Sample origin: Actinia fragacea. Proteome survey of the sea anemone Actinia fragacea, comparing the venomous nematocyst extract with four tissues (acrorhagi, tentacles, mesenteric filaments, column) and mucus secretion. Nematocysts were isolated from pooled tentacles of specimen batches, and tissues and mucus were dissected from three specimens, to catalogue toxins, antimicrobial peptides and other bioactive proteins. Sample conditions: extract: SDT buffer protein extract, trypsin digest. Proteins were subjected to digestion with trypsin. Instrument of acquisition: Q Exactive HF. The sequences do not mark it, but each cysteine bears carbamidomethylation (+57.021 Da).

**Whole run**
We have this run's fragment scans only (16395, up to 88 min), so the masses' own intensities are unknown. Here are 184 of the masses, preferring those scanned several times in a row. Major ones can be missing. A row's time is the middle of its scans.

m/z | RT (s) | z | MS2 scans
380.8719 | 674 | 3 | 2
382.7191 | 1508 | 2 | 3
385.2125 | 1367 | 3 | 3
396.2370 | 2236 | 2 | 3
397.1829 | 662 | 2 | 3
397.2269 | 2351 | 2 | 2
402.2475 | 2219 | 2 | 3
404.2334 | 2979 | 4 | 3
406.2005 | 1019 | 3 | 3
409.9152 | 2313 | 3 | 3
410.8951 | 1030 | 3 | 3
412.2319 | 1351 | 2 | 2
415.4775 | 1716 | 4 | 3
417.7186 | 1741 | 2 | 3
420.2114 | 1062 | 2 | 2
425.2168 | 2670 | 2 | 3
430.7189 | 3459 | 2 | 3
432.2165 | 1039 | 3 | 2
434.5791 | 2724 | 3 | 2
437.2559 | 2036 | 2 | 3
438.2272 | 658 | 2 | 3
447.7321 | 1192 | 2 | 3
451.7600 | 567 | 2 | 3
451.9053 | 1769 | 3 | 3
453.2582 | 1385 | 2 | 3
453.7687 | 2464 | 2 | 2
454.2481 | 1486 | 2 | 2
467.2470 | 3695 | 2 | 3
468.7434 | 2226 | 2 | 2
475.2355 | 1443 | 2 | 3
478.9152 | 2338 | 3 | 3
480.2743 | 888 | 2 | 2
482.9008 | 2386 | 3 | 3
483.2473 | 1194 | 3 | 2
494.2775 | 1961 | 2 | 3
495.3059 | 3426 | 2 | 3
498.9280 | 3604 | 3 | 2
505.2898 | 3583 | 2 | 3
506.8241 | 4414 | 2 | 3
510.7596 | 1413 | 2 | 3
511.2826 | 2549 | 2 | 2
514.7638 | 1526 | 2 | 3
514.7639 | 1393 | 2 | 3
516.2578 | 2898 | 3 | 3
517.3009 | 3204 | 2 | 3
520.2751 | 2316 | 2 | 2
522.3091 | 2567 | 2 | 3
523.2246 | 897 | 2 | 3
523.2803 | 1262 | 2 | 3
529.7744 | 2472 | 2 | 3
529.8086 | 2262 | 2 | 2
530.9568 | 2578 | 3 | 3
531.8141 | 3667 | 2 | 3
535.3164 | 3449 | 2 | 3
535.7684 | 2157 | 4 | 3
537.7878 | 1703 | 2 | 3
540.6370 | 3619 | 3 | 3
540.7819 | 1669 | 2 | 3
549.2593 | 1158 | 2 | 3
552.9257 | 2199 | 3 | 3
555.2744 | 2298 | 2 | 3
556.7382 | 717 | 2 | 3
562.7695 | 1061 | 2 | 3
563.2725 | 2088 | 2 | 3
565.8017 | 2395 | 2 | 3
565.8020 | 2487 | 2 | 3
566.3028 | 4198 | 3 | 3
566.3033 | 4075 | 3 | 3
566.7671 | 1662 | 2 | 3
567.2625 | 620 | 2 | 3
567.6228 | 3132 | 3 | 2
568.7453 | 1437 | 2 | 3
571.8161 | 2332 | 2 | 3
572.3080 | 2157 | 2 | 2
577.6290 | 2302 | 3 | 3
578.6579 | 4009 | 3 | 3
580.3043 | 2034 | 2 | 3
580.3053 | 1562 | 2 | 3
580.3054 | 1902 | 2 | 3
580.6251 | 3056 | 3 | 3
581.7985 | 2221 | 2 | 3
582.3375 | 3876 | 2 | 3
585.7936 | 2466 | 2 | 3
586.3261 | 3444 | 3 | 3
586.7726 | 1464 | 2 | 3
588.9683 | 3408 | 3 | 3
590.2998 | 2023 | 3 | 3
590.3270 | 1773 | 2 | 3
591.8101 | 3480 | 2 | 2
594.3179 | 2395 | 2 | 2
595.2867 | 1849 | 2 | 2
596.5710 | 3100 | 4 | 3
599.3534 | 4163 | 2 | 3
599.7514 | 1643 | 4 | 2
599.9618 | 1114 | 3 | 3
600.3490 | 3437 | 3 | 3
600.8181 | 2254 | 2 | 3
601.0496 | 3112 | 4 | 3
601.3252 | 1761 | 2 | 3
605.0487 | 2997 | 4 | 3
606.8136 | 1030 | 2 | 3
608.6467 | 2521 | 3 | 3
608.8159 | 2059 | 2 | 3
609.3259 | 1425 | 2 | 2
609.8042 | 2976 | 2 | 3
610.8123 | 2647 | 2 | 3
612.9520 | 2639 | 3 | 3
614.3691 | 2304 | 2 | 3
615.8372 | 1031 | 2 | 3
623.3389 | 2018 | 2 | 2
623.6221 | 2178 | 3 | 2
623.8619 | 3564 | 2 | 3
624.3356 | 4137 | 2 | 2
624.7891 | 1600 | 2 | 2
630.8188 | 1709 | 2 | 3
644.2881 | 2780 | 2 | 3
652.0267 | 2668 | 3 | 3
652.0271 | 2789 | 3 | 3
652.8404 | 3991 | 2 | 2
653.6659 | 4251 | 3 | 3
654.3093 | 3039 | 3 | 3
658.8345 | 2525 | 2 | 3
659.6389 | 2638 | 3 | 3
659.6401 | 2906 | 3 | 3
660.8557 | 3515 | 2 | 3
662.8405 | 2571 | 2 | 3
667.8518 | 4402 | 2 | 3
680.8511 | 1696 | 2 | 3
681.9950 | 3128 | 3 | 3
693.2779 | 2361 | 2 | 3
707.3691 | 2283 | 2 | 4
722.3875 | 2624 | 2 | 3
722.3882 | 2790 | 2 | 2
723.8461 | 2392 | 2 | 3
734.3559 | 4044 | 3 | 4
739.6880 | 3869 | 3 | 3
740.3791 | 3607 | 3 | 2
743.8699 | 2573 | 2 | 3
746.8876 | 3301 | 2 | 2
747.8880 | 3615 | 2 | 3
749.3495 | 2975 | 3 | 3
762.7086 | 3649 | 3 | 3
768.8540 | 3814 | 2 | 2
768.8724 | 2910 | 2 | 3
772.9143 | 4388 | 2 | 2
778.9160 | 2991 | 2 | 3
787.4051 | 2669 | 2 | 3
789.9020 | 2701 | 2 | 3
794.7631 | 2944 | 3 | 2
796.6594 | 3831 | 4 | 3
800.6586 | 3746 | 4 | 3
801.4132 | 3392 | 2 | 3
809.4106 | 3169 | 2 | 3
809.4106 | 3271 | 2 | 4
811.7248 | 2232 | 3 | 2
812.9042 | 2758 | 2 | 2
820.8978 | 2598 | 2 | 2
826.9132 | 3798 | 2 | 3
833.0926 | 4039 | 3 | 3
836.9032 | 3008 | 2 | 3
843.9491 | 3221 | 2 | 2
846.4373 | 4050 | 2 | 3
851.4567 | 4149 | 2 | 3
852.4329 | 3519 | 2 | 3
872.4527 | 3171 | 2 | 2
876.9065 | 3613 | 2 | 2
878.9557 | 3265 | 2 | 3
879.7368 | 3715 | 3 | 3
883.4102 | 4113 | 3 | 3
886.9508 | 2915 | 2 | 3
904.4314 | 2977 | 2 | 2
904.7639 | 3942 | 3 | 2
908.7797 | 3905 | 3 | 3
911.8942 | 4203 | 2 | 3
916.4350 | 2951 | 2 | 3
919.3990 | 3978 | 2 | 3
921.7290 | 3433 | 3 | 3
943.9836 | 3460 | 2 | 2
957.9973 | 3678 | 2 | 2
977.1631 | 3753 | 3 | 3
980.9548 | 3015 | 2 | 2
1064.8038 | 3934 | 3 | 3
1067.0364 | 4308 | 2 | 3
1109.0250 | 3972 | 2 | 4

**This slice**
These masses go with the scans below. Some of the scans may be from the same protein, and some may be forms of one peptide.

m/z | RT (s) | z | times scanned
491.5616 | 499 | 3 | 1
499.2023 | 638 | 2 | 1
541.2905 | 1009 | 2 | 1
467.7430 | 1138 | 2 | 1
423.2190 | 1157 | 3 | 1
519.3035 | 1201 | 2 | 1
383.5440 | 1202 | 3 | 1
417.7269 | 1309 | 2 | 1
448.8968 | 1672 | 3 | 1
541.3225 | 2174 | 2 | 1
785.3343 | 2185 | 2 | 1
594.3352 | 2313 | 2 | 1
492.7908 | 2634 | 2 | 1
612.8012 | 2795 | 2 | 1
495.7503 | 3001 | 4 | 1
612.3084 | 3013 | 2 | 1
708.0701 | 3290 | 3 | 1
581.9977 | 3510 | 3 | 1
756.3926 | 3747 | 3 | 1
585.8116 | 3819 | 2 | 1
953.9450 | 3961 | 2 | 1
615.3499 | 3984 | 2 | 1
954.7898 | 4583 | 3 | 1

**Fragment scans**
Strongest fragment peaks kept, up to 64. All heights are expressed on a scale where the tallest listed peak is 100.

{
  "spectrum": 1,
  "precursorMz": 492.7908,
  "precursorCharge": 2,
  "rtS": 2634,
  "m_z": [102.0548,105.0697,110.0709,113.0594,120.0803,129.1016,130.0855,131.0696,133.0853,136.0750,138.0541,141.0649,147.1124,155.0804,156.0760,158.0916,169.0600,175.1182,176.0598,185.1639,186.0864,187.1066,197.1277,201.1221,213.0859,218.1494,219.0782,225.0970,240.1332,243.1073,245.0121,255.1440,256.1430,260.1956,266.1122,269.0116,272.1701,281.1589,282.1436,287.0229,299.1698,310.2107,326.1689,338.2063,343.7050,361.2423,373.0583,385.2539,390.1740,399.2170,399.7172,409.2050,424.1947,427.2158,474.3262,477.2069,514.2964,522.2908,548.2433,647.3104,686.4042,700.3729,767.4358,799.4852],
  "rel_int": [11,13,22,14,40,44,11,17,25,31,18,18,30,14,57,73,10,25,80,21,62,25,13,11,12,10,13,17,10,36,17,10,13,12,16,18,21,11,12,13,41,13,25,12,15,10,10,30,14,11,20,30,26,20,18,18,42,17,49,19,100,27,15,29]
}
Identified fragments: 129.1016 y1-H2O, 130.0855 y1-NH3, 147.1124 y1, 158.0916 a2, 169.0600 b2-NH3, 186.0864 b2, 260.1956 y2, 281.1589 b3-H2O, 282.1436 b3-NH3, 299.1698 b3, 326.1689 internal LPD, 343.7050 y6^2, 361.2423 y3, 427.2158 internal PDLT, 474.3262 y4, 686.4042 y6, 799.4852 y7
Candidates:
1. NALPDLTIK: 99%
Protein: Filamin-A-like (LOC116303125, A0A6P8IN39, Actinia tenebrosa)

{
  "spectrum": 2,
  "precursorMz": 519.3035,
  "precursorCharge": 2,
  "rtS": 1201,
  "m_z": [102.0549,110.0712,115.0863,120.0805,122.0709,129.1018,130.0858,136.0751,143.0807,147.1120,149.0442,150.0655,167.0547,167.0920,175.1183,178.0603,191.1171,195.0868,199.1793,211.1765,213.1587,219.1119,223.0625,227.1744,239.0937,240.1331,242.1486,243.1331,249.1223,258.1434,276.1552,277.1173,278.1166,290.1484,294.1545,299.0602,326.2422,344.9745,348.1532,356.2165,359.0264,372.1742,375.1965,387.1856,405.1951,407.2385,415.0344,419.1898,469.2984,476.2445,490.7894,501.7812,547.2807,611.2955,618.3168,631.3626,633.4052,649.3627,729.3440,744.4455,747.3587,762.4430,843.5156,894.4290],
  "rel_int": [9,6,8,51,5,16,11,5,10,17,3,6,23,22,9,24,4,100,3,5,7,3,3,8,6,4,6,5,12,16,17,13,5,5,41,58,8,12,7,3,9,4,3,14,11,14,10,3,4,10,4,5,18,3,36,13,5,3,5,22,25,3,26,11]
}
Identified fragments: none
Candidates: no peptide assigned

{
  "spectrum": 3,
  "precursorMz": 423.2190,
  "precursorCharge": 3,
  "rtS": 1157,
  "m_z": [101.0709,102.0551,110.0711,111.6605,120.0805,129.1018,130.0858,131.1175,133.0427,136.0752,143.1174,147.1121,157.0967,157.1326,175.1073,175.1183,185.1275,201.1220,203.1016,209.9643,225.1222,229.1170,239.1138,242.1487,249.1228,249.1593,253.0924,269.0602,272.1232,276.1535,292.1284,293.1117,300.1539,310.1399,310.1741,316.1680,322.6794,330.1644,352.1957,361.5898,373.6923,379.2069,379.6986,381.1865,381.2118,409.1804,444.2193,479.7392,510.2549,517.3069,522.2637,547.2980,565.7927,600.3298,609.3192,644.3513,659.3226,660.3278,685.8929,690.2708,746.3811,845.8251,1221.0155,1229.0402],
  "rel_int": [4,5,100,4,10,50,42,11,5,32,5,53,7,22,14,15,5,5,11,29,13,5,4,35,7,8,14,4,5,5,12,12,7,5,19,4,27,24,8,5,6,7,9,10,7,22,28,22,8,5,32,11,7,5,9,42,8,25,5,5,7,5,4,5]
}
Identified fragments: 102.0551 immonium E, 110.0711 immonium H, 129.1018 y1-H2O, 130.0858 y1-NH3, 136.0752 immonium Y, 147.1121 y1, 157.0967 internal GV, 201.1220 internal VE-CO, 229.1170 internal VE, 253.0924 b2, 272.1232 internal DGV, 300.1539 internal VEA, 310.1741 y2, 330.1644 b6^2, 373.6923 y6^2, 379.6986 b7^2, 381.1865 a4, 381.2118 y3, 409.1804 b4, 444.2193 b8^2, 479.7392 b9^2, 510.2549 y4, 522.2637 b5, 565.7927 y10^2, 609.3192 y5, 659.3226 b6, 746.3811 y6
Candidates:
1. HDGVLHVEAYK: 99%
Protein: Heat shock protein homolog (LOC116303828, A0A6P8ISI5, Actinia tenebrosa)

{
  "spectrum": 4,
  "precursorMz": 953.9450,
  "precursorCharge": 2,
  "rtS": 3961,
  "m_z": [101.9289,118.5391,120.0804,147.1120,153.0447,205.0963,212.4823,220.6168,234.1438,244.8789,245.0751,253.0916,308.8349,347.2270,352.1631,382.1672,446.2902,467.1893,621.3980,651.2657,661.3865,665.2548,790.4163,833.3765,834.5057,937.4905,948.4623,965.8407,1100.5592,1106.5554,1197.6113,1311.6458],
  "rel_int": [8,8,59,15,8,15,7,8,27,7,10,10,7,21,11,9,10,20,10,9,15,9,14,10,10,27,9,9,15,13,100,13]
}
Identified fragments: 120.0804 immonium F, 147.1120 y1, 205.0963 b2, 234.1438 y2, 245.0751 internal DE, 347.2270 y3, 352.1631 b3, 446.2902 y4, 467.1893 b4, 661.3865 y6, 790.4163 y7, 937.4905 y8, 1100.5592 y9, 1197.6113 y10, 1311.6458 y11
Candidates:
1. FGFDENPYFENTVISK: 99%
Protein: Protein SET-like (LOC116305525, A0A6P8IW64, Actinia tenebrosa)

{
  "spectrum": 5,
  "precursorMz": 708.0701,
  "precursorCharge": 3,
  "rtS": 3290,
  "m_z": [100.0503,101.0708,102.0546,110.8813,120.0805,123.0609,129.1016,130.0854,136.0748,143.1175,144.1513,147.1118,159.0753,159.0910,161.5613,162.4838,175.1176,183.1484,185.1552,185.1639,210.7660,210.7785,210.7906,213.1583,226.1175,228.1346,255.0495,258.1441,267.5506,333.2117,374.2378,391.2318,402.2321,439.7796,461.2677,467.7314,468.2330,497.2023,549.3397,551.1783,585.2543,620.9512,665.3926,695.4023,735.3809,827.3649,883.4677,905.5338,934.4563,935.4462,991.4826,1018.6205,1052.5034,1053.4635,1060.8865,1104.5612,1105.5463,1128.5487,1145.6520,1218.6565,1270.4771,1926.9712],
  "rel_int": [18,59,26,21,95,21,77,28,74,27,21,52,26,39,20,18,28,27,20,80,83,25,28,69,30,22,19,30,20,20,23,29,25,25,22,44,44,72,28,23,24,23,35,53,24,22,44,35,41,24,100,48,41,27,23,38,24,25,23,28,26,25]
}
Identified fragments: 101.0708 immonium Q, 102.0546 immonium E, 120.0805 immonium F, 129.1016 y1-H2O, 130.0854 y1-NH3, 147.1118 y1, 185.1639 a2, 213.1583 b2, 374.2378 y3, 461.2677 y4, 467.7314 y8^2, 468.2330 y8^2 13C, 549.3397 b5-H2O, 695.4023 b6, 905.5338 b8, 934.4563 y8, 991.4826 y9, 1018.6205 b9, 1104.5612 y10
Candidates:
1. LVEKPQPILLGPNDFSNIK: 99%
Protein: Coatomer subunit beta (LOC116298079, A0A6P8IBR2, Actinia tenebrosa)

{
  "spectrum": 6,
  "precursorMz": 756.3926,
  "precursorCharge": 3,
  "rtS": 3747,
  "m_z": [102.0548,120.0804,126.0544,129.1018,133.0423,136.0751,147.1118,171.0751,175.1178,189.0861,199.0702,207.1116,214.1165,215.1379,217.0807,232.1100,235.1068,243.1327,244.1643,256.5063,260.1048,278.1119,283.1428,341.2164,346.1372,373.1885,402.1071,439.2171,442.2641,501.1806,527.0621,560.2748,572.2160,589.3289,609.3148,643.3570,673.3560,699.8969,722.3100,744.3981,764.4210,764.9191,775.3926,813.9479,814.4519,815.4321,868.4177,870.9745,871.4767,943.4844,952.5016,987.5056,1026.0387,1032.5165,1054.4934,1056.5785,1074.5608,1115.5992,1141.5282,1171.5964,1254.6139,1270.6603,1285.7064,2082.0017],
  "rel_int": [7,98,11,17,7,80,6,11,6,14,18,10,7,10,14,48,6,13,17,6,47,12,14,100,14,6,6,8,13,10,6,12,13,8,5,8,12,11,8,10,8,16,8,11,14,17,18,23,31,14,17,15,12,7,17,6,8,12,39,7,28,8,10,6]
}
Identified fragments: 102.0548 a1, 120.0804 immonium F, 129.1018 y1-H2O, 136.0751 immonium Y, 147.1118 y1, 189.0861 a2, 199.0702 b2-H2O, 207.1116 internal SF-CO, 214.1165 internal NV, 215.1379 internal EL-CO, 217.0807 b2, 235.1068 internal SF, 243.1327 internal EL, 244.1643 y2, 278.1119 internal YN, 341.2164 y3, 346.1372 b3-H2O, 442.2641 y4, 589.3289 y5, 643.3570 y12^2, 699.8969 y13^2, 722.3100 b6-H2O, 764.4210 y14^2, 813.9479 y15^2, 814.4519 y15^2 13C, 870.9745 y16^2, 871.4767 y16^2 13C, 952.5016 y17^2, 987.5056 y9, 1026.0387 y18^2, 1115.5992 y10, 1285.7064 y12
Candidates:
1. ESFYNVELGIKDPSVFTPPK: 99%
Protein: Mammalian ependymin-related protein 1-like isoform X1 (LOC116299585, A0A6P8IAB4, Actinia tenebrosa)

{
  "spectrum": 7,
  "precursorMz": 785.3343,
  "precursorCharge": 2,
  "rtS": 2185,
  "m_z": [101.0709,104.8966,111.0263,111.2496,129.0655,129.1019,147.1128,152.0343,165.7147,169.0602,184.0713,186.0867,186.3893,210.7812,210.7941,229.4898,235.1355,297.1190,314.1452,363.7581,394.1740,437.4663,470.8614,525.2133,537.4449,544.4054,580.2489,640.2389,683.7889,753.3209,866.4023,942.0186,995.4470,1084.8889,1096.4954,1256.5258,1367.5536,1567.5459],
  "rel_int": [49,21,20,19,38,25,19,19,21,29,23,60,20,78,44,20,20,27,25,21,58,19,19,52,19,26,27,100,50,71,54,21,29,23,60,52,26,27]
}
Identified fragments: 101.0709 immonium Q, 129.1019 y1-H2O, 147.1128 y1, 169.0602 b2-NH3, 186.0867 b2, 297.1190 b3-NH3, 314.1452 b3, 394.1740 y3, 525.2133 y4, 640.2389 y5, 683.7889 y11-H2O^2, 753.3209 y6, 866.4023 y7, 995.4470 y8, 1096.4954 y9, 1256.5258 y10, 1367.5536 y11-NH3
Candidates:
1. GQQCTELIDMCSK: 90%
Protein: Fibropellin-1-like (LOC116291536, A0A6P8HDS9, Actinia tenebrosa)

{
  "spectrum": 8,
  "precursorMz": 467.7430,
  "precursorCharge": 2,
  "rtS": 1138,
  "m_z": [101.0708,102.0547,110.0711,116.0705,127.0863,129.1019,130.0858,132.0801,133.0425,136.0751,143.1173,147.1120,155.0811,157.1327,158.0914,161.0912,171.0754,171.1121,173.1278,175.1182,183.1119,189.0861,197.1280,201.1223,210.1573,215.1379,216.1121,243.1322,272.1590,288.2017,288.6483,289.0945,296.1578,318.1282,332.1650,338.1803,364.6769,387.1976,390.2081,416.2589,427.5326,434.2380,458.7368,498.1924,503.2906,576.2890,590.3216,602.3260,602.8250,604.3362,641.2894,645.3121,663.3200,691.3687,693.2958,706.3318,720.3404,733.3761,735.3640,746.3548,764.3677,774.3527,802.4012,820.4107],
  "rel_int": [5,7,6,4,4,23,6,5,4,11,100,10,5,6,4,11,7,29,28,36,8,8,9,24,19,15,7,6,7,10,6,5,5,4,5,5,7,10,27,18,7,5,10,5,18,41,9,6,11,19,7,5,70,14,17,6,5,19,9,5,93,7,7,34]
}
Identified fragments: 101.0708 immonium Q, 133.0425 immonium C(cam), 143.1173 a2, 158.0914 y1-NH3, 161.0912 internal TS-CO, 171.0754 internal TS-H2O, 171.1121 b2, 175.1182 y1, 189.0861 internal TS, 197.1280 internal LT-H2O, 215.1379 internal LT, 272.1590 b3, 288.2017 y2, 288.6483 y4^2, 289.0945 internal CQ, 332.1650 y5^2, 416.2589 y3, 458.7368 parent-H2O^2, 576.2890 y4, 645.3121 y5-H2O, 663.3200 y5, 746.3548 y6-H2O, 764.3677 y6
Candidates:
1. GLTSCQLR: 99%
Protein: Uncharacterized protein LOC116299336 (LOC116299336, A0A6P8I9C2, Actinia tenebrosa)

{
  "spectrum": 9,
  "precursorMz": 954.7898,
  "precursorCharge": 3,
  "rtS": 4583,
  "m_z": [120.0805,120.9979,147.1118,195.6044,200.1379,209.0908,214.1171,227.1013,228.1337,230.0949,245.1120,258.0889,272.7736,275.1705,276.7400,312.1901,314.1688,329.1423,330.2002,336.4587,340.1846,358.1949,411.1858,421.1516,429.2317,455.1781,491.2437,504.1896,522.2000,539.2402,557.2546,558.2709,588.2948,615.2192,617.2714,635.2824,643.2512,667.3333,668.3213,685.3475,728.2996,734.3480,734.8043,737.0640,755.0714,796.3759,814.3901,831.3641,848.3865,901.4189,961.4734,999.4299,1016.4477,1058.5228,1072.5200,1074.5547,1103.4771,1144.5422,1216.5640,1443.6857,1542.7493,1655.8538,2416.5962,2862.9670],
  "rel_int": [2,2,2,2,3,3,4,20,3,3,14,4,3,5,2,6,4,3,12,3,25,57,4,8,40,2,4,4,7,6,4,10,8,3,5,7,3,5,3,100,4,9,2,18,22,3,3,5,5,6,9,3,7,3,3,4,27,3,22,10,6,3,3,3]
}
Identified fragments: 147.1118 y1, 200.1379 internal NI-CO, 214.1171 internal VN, 227.1013 b2-H2O, 228.1337 internal NI, 230.0949 internal PC-CO, 245.1120 b2, 258.0889 internal PC, 275.1705 y2, 314.1688 internal LAE, 329.1423 internal AEQ, 330.2002 a3, 340.1846 b3-H2O, 358.1949 b3, 411.1858 internal SEPP, 421.1516 internal PCY, 429.2317 b4, 491.2437 y4, 522.2000 internal PCYT, 539.2402 internal PPSEQ, 558.2709 b5, 588.2948 y5, 635.2824 internal PCYTL, 667.3333 y6-H2O, 668.3213 b6-H2O, 685.3475 y6, 734.3480 internal PCYTLV, 796.3759 y7-H2O, 814.3901 y7, 901.4189 y8, 1016.4477 y9, 1103.4771 y10, 1144.5422 y20-NH3^2, 1216.5640 y11, 1443.6857 y13, 1542.7493 y14
Candidates:
1. [Acetyl]-TTLAEQPCYTLVNILSDSEPPSEQK: 90%
Protein: Coatomer subunit beta (LOC116298079, A0A6P8IBR2, Actinia tenebrosa)

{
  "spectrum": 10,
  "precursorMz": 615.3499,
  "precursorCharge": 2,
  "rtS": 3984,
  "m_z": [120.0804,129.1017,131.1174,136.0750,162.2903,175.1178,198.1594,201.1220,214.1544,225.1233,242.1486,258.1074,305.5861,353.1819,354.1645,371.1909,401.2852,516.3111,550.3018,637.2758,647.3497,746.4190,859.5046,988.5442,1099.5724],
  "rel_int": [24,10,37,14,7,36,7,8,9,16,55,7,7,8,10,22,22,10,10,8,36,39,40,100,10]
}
Identified fragments: 175.1178 y1, 214.1544 a2, 225.1233 b2-NH3, 242.1486 b2, 258.1074 internal QE, 353.1819 b3-H2O, 354.1645 b3-NH3, 371.1909 b3, 401.2852 y3, 516.3111 y4, 647.3497 y5, 746.4190 y6, 859.5046 y7, 988.5442 y8, 1099.5724 y9-NH3
Candidates:
1. LQELVMDILR: 99%
Protein: Coatomer subunit beta (LOC116298079, A0A6P8IBR2, Actinia tenebrosa)

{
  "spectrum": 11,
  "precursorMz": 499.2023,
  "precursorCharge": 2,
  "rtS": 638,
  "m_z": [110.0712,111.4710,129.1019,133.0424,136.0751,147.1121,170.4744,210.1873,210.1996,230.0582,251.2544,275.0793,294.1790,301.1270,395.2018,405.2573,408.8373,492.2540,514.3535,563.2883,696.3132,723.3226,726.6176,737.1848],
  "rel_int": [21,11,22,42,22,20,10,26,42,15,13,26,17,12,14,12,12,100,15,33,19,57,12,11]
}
Identified fragments: 133.0424 a1, 136.0751 immonium Y, 275.0793 b2, 395.2018 y3, 492.2540 y4, 563.2883 y5, 723.3226 y6
Candidates:
1. CNCAPGYR: 99%
Protein: Fibropellin-1-like (LOC116291536, A0A6P8HDS9, Actinia tenebrosa)

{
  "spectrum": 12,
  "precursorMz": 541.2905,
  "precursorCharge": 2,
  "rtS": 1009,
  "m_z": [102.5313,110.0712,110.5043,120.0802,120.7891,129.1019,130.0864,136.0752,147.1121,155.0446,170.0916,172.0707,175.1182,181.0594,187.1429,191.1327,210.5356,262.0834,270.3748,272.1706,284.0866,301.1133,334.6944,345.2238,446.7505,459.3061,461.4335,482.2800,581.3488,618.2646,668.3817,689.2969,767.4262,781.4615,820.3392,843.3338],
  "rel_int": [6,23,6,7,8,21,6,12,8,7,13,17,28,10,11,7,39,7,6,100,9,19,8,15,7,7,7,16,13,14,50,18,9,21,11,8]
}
Identified fragments: 110.0712 immonium H, 155.0446 b2-NH3, 172.0707 b2, 175.1182 y1, 284.0866 b3-NH3, 301.1133 b3, 334.6944 y6^2, 345.2238 y3, 446.7505 y8-H2O^2, 482.2800 y4, 581.3488 y5, 668.3817 y6, 781.4615 y7
Candidates:
1. GNELSVHAVR: 99%
Protein: Heat shock protein homolog (LOC116303828, A0A6P8ISI5, Actinia tenebrosa)

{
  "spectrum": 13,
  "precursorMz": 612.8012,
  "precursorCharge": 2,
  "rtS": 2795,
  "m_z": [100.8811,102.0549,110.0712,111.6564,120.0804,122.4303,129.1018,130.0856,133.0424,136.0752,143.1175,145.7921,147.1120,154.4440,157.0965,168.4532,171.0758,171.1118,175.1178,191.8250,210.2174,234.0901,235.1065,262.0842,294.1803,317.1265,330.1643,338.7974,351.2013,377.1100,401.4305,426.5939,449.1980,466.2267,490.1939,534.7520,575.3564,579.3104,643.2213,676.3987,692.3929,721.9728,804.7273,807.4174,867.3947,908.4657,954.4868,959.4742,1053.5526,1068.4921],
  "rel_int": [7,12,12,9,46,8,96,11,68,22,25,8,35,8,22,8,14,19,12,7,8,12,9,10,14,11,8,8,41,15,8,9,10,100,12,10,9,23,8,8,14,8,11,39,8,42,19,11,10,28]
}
Identified fragments: 120.0804 immonium F, 129.1018 a2, 130.0856 y1-NH3, 133.0424 immonium C(cam), 147.1120 y1, 157.0965 b2, 234.0901 internal CT-CO, 262.0842 internal CT, 294.1803 y2, 317.1265 b3, 330.1643 internal TDL, 351.2013 y3, 377.1100 internal CTD, 449.1980 y4-NH3, 466.2267 y4, 490.1939 internal CTDL, 534.7520 y9^2, 579.3104 y5, 692.3929 y6, 807.4174 y7, 908.4657 y8, 1068.4921 y9
Candidates:
1. GVCTDLIN[Deamidated]GFK: 99%
Protein: Fibropellin-1-like (LOC116291536, A0A6P8HDS9, Actinia tenebrosa)

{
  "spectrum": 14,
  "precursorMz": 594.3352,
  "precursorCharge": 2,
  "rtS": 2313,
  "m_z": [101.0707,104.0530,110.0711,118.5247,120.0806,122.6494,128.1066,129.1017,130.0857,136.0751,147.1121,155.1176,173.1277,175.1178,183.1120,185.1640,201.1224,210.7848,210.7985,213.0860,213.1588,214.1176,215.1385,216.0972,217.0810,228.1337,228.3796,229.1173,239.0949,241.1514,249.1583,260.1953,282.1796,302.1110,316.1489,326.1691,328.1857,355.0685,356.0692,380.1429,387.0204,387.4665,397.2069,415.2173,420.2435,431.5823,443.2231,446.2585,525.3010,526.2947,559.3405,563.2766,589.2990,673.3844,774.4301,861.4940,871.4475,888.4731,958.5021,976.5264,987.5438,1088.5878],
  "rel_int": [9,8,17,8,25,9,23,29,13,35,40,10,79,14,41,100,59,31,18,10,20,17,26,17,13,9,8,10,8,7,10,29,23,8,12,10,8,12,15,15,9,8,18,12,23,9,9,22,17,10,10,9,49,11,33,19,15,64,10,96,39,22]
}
Identified fragments: 129.1017 y1-H2O, 130.0857 y1-NH3, 147.1121 y1, 173.1277 a2, 183.1120 b2-H2O, 201.1224 b2, 260.1953 y2, 282.1796 b3-H2O, 397.2069 b4-NH3, 443.2231 internal NTNI, 446.2585 y4, 559.3405 y5, 673.3844 y6, 774.4301 y7, 871.4475 y8-NH3, 888.4731 y8, 987.5438 y9, 1088.5878 y10
Candidates:
1. VTVNTNIADLK: 99%
Protein: Coatomer subunit beta (LOC116298079, A0A6P8IBR2, Actinia tenebrosa)

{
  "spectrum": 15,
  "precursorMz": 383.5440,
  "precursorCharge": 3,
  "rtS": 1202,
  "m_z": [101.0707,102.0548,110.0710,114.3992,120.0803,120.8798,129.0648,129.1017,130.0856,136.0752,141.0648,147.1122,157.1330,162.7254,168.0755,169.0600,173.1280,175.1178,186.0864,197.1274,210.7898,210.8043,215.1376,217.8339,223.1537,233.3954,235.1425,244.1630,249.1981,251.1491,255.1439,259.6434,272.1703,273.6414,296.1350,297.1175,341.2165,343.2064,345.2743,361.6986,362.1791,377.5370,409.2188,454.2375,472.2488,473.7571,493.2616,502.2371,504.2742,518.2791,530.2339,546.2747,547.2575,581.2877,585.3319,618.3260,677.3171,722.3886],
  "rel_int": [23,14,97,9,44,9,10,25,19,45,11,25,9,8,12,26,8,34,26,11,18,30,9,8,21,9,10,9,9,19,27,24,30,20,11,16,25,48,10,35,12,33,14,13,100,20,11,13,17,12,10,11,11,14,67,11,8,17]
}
Identified fragments: 101.0707 a1, 102.0548 immonium E, 110.0710 immonium H, 168.0755 b2-H2O, 169.0600 b2-NH3, 175.1178 y1, 186.0864 b2, 223.1537 internal LH-CO, 251.1491 internal LH, 255.1439 y2-NH3, 272.1703 y2, 273.6414 b5-H2O^2, 296.1350 b3-H2O, 297.1175 b3-NH3, 343.2064 y3, 361.6986 y6^2, 377.5370 parent-H2O^3, 409.2188 b4-H2O, 454.2375 y4-H2O, 472.2488 y4, 473.7571 y8-NH3^2, 546.2747 b5-H2O, 547.2575 b5-NH3, 585.3319 y5, 722.3886 y6
Candidates:
1. QGQLHIEAPR: 99%
Protein: Heat shock protein homolog (LOC116303828, A0A6P8ISI5, Actinia tenebrosa)

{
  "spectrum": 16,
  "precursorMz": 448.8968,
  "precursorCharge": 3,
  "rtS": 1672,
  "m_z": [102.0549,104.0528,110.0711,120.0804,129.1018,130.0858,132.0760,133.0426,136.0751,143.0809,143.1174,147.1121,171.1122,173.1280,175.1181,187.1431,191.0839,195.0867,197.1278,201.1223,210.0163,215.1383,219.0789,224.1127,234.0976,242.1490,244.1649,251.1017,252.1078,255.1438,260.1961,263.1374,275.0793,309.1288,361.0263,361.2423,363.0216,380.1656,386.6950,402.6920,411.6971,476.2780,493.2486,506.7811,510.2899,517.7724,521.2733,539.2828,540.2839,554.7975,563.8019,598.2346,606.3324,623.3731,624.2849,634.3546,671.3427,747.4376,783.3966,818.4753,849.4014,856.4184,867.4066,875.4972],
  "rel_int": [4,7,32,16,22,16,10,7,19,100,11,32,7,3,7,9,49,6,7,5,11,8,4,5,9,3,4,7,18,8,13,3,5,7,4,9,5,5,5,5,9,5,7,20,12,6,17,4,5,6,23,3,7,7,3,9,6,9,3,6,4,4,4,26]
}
Identified fragments: 104.0528 immonium M, 110.0711 immonium H, 129.1018 y1-H2O, 130.0858 y1-NH3, 133.0426 immonium C(cam), 147.1121 y1, 191.0839 a2, 219.0789 b2, 242.1490 internal GAL, 252.1078 internal GGH, 260.1961 y2, 309.1288 internal GGHG, 361.2423 y3, 506.7811 y9^2, 521.2733 y4, 554.7975 y11-H2O^2, 563.8019 y11^2, 598.2346 b7, 634.3546 y5, 747.4376 y6, 818.4753 y7, 875.4972 y8
Candidates:
1. SMGGHGALICTLK: 99%
Protein: S-formylglutathione hydrolase (LOC116303122, A0A6P8IPS6, Actinia tenebrosa)

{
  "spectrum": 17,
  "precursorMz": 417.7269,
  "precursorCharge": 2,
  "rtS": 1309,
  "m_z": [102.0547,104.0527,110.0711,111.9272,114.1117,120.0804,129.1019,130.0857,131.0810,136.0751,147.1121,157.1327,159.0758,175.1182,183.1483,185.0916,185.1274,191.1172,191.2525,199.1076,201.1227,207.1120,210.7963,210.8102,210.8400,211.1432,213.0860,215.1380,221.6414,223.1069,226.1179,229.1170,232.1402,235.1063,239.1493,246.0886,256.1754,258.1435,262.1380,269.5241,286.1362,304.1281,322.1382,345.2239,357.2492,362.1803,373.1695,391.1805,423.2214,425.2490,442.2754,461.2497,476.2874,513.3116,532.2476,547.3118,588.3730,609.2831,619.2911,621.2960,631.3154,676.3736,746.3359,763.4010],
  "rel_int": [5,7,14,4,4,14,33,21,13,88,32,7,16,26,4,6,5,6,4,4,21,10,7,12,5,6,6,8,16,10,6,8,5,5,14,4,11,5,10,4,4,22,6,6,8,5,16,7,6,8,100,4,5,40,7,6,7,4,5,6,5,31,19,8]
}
Identified fragments: 131.0810 a2, 136.0751 immonium Y, 159.0758 b2, 175.1182 y1, 183.1483 internal PL-CO, 207.1120 internal YA-CO, 211.1432 internal PL, 221.6414 y4^2, 232.1402 y2, 235.1063 internal YA, 304.1281 b3-H2O, 322.1382 b3, 345.2239 y3, 425.2490 y4-NH3, 442.2754 y4, 513.3116 y5, 676.3736 y6, 763.4010 y7
Candidates:
1. ASYAPLGR: 99%
Protein: Elongation factor 1-alpha (LOC116294151, A0A6P8HMH9, Actinia tenebrosa)

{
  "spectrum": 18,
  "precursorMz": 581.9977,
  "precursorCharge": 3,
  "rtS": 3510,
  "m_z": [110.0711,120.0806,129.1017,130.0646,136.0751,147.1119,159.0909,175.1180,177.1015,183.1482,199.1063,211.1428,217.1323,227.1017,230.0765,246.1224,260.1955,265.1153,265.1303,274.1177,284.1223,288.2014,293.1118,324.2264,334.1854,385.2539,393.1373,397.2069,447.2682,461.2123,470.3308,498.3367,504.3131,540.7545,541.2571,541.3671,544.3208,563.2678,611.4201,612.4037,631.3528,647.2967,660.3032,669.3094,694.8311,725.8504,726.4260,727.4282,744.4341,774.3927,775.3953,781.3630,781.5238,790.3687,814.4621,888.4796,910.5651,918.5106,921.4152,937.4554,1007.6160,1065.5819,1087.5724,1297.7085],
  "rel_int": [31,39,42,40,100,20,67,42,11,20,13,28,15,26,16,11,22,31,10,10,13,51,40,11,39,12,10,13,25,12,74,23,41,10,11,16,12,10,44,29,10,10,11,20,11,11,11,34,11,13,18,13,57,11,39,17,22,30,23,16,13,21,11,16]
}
Identified fragments: 110.0711 immonium H, 129.1017 y1-H2O, 147.1119 y1, 159.0909 immonium W, 183.1482 a2, 211.1428 b2, 260.1955 y2, 324.2264 internal PLL, 334.1854 internal PVH, 447.2682 b4, 470.3308 y4, 541.3671 y5, 544.3208 b5, 612.4037 y6, 631.3528 internal PVHPIS, 726.4260 b7-H2O, 727.4282 y7, 744.4341 b7, 814.4621 y8, 1087.5724 y10, 1297.7085 y12
Candidates:
1. IPVHPISWSDAAPLLK: 99%
Protein: Glutamate carboxypeptidase 2-like (LOC116309041, A0A6P8J6K6, Actinia tenebrosa)

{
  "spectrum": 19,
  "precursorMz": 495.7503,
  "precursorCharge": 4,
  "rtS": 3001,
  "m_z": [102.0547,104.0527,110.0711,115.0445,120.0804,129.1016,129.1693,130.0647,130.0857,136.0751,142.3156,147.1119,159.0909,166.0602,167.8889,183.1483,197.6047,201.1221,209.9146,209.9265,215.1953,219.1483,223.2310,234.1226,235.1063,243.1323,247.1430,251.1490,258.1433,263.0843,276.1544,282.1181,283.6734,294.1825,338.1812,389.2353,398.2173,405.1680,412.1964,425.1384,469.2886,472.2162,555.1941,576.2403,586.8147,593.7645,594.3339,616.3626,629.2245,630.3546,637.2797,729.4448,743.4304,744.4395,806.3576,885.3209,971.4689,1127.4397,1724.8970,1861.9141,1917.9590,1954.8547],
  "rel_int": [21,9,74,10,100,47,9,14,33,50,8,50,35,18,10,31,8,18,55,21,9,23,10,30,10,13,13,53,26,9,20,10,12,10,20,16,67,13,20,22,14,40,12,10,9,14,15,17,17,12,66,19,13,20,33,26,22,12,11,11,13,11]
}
Identified fragments: 102.0547 immonium E, 104.0527 immonium M, 110.0711 immonium H, 120.0804 immonium F, 129.1016 y1-H2O, 130.0647 y2-NH3^2, 130.0857 y1-NH3, 147.1119 y1, 159.0909 immonium W, 201.1221 internal IS, 219.1483 internal FV-CO, 243.1323 internal LE, 247.1430 internal FV, 251.1490 b2, 258.1433 y2-H2O, 276.1544 y2, 389.2353 y3, 398.2173 b3, 472.2162 y8^2, 593.7645 y10^2, 594.3339 b5, 637.2797 y11^2, 806.3576 y7
Candidates:
1. IHFVPISGWHGDNMLEK: 99%
Protein: Elongation factor 1-alpha (LOC116294151, A0A6P8HMH9, Actinia tenebrosa)

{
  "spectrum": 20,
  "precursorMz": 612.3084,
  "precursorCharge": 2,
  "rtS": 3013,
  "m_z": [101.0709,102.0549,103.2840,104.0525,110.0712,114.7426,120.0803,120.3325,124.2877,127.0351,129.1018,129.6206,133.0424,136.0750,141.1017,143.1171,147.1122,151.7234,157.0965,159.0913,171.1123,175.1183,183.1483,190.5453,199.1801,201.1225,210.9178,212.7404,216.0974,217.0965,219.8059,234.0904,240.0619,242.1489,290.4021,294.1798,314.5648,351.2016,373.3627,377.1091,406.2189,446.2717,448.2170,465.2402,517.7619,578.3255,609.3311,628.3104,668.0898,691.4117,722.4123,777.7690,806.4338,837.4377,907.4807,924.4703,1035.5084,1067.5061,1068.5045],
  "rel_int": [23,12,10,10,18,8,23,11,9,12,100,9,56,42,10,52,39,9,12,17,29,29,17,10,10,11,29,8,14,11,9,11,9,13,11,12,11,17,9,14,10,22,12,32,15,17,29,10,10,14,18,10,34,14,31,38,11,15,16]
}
Relative to scan 13, this peptide measures about 0.99 Da lighter. The peaks in common include that scan's b2, y1, y2 and y3. Shifted by that mass: that scan's y4 to 465.2402, y5 to 578.3255, y6 to 691.4117, y7 to 806.4338, y8 to 907.4807.
Identified fragments: 120.0803 immonium F, 129.1018 a2, 133.0424 immonium C(cam), 147.1122 y1, 157.0965 b2, 294.1798 y2, 351.2016 y3, 377.1091 internal CTD, 448.2170 y4-NH3, 465.2402 y4, 578.3255 y5, 691.4117 y6, 806.4338 y7, 907.4807 y8, 1067.5061 y9, 1068.5045 y9 13C
Candidates:
1. GVCTDLINGFK: 99%
Protein: Fibropellin-1-like (LOC116291536, A0A6P8HDS9, Actinia tenebrosa)

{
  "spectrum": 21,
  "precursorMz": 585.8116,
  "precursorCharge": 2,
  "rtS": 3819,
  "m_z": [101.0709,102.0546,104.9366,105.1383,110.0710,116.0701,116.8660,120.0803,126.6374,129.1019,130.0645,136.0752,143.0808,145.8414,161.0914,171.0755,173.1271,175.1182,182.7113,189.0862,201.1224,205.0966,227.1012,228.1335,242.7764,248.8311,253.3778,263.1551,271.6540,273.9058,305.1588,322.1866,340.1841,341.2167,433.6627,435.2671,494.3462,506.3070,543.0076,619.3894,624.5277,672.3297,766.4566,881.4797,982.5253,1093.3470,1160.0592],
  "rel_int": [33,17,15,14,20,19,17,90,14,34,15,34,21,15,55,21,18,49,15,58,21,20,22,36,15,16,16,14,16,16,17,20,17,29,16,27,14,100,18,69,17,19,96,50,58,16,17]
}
Identified fragments: 120.0803 immonium F, 161.0914 a2, 171.0755 b2-H2O, 175.1182 y1, 189.0862 b2, 305.1588 y2-NH3, 322.1866 y2, 435.2671 y3, 506.3070 y4, 619.3894 y5, 766.4566 y6, 881.4797 y7, 982.5253 y8
Candidates:
1. TSTDFIAIFR: 99%
Protein: Calretinin-like isoform X1 (LOC116306418, A0A6P8IY05, Actinia tenebrosa)

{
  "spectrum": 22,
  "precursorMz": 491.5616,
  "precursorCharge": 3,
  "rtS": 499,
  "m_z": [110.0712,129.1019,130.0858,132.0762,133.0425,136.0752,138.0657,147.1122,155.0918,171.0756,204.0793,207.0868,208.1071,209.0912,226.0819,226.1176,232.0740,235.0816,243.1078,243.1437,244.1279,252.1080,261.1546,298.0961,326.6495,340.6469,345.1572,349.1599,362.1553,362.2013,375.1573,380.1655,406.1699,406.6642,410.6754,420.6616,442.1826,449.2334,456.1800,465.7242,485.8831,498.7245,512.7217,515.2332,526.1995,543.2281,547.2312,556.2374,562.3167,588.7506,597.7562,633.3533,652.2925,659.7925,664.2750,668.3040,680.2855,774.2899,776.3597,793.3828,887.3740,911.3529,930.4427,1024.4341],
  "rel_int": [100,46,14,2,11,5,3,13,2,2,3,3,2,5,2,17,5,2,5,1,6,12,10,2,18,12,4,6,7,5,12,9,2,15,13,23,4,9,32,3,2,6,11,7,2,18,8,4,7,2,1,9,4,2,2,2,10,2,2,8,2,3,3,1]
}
Identified fragments: 129.1019 y1-H2O, 130.0858 y1-NH3, 136.0752 immonium Y, 147.1122 y1, 362.2013 y3, 449.2334 y4, 485.8831 parent-NH3^3, 562.3167 y5, 680.2855 y11^2, 1024.4341 b8
Candidates:
1. LEDM[Oxidation]ENYLSNTK: 45%
2. LEDM[Oxidation]ENYLSTNK: 10%
Protein: Kinesin-like protein (LOC116294188, A0A6P8HPS2, Actinia tenebrosa), if the peptide is right

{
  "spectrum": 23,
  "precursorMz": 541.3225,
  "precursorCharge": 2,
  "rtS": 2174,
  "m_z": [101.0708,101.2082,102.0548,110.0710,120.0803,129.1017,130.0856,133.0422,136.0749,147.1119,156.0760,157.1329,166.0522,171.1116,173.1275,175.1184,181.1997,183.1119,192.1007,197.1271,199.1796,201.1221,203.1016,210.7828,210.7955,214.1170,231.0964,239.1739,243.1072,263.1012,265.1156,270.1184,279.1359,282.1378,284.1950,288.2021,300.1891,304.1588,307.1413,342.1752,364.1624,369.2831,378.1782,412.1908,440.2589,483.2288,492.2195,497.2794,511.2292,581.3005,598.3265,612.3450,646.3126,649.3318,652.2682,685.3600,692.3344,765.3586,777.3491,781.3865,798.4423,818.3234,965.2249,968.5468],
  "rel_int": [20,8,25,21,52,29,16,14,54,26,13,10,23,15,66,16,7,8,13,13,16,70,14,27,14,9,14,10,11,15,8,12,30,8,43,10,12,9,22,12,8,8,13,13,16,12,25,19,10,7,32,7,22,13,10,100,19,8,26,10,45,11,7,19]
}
Identified fragments: 171.1116 b2, 175.1184 y1, 284.1950 b3, 440.2589 y4, 497.2794 y5, 581.3005 y6-NH3, 598.3265 y6, 685.3600 y7, 798.4423 y8, 968.5468 y10
Candidates:
1. IGLISTGPPAR: 99%
Protein: Aminomethyltransferase (LOC116301410, A0A6P8IHP3, Actinia tenebrosa)
Probably co-isolated: VNQIGSVTESINACK (3+, m/z 540.61): 147.1119 y1, 214.1170 b2, 307.1413 y2, 342.1752 b3, 378.1782 y3, 492.2195 y4, 692.3344 y6

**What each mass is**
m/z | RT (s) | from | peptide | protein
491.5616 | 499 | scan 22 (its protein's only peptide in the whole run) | LEDM[Oxidation]ENYLSNTK (only a guess) | Kinesin-like protein (A0A6P8HPS2), if the peptide is right (rests on one peptide)
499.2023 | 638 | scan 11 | CNCAPGYR | Fibropellin-1-like (A0A6P8HDS9)
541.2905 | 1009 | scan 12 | GNELSVHAVR | Heat shock protein homolog (A0A6P8ISI5)
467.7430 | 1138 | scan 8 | GLTSCQLR | Uncharacterized protein LOC116299336 (A0A6P8I9C2)
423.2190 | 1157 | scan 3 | HDGVLHVEAYK | Heat shock protein homolog (A0A6P8ISI5)
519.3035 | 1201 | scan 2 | no label | -
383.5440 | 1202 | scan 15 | QGQLHIEAPR | Heat shock protein homolog (A0A6P8ISI5)
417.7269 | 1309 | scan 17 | ASYAPLGR | Elongation factor 1-alpha (A0A6P8HMH9)
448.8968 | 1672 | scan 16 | SMGGHGALICTLK | S-formylglutathione hydrolase (A0A6P8IPS6)
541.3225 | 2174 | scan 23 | IGLISTGPPAR | Aminomethyltransferase (A0A6P8IHP3)
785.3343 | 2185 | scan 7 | GQQCTELIDMCSK | Fibropellin-1-like (A0A6P8HDS9)
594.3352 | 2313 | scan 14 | VTVNTNIADLK | Coatomer subunit beta (A0A6P8IBR2)
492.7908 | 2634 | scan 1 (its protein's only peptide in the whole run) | NALPDLTIK | Filamin-A-like (A0A6P8IN39) (rests on one peptide)
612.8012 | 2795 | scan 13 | GVCTDLIN[Deamidated]GFK | Fibropellin-1-like (A0A6P8HDS9)
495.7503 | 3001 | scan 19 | IHFVPISGWHGDNMLEK | Elongation factor 1-alpha (A0A6P8HMH9)
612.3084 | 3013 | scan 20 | GVCTDLINGFK | Fibropellin-1-like (A0A6P8HDS9)
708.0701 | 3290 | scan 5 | LVEKPQPILLGPNDFSNIK | Coatomer subunit beta (A0A6P8IBR2)
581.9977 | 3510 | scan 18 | IPVHPISWSDAAPLLK | Glutamate carboxypeptidase 2-like (A0A6P8J6K6)
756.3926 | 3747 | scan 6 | ESFYNVELGIKDPSVFTPPK | Mammalian ependymin-related protein 1-like isoform X1 (A0A6P8IAB4)
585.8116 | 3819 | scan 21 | TSTDFIAIFR | Calretinin-like isoform X1 (A0A6P8IY05)
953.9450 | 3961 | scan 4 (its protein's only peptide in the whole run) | FGFDENPYFENTVISK | Protein SET-like (A0A6P8IW64) (rests on one peptide)
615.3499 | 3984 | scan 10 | LQELVMDILR | Coatomer subunit beta (A0A6P8IBR2)
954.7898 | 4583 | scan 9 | [Acetyl]-TTLAEQPCYTLVNILSDSEPPSEQK | Coatomer subunit beta (A0A6P8IBR2)

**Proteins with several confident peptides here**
- Scans 3, 12 and 15: 3 peptides of Heat shock protein homolog (LOC116303828, A0A6P8ISI5, Actinia tenebrosa). These scans cover residues 70-80, 126-135 and 170-179 of its 196 residues.
- Scans 5, 9, 10 and 14: 4 peptides of Coatomer subunit beta (LOC116298079, A0A6P8IBR2, Actinia tenebrosa). These scans cover residues 2-26, 319-328, 777-795 and 862-872 of its 959 residues.
- Scans 7, 11, 13 and 20: 3 peptides of Fibropellin-1-like (LOC116291536, A0A6P8HDS9, Actinia tenebrosa). These scans cover residues 214-221, 278-288 and 487-499 of its 644 residues.
- Scans 17 and 19: 2 peptides of Elongation factor 1-alpha (LOC116294151, A0A6P8HMH9, Actinia tenebrosa). These scans cover residues 196-212 and 425-432 of its 471 residues.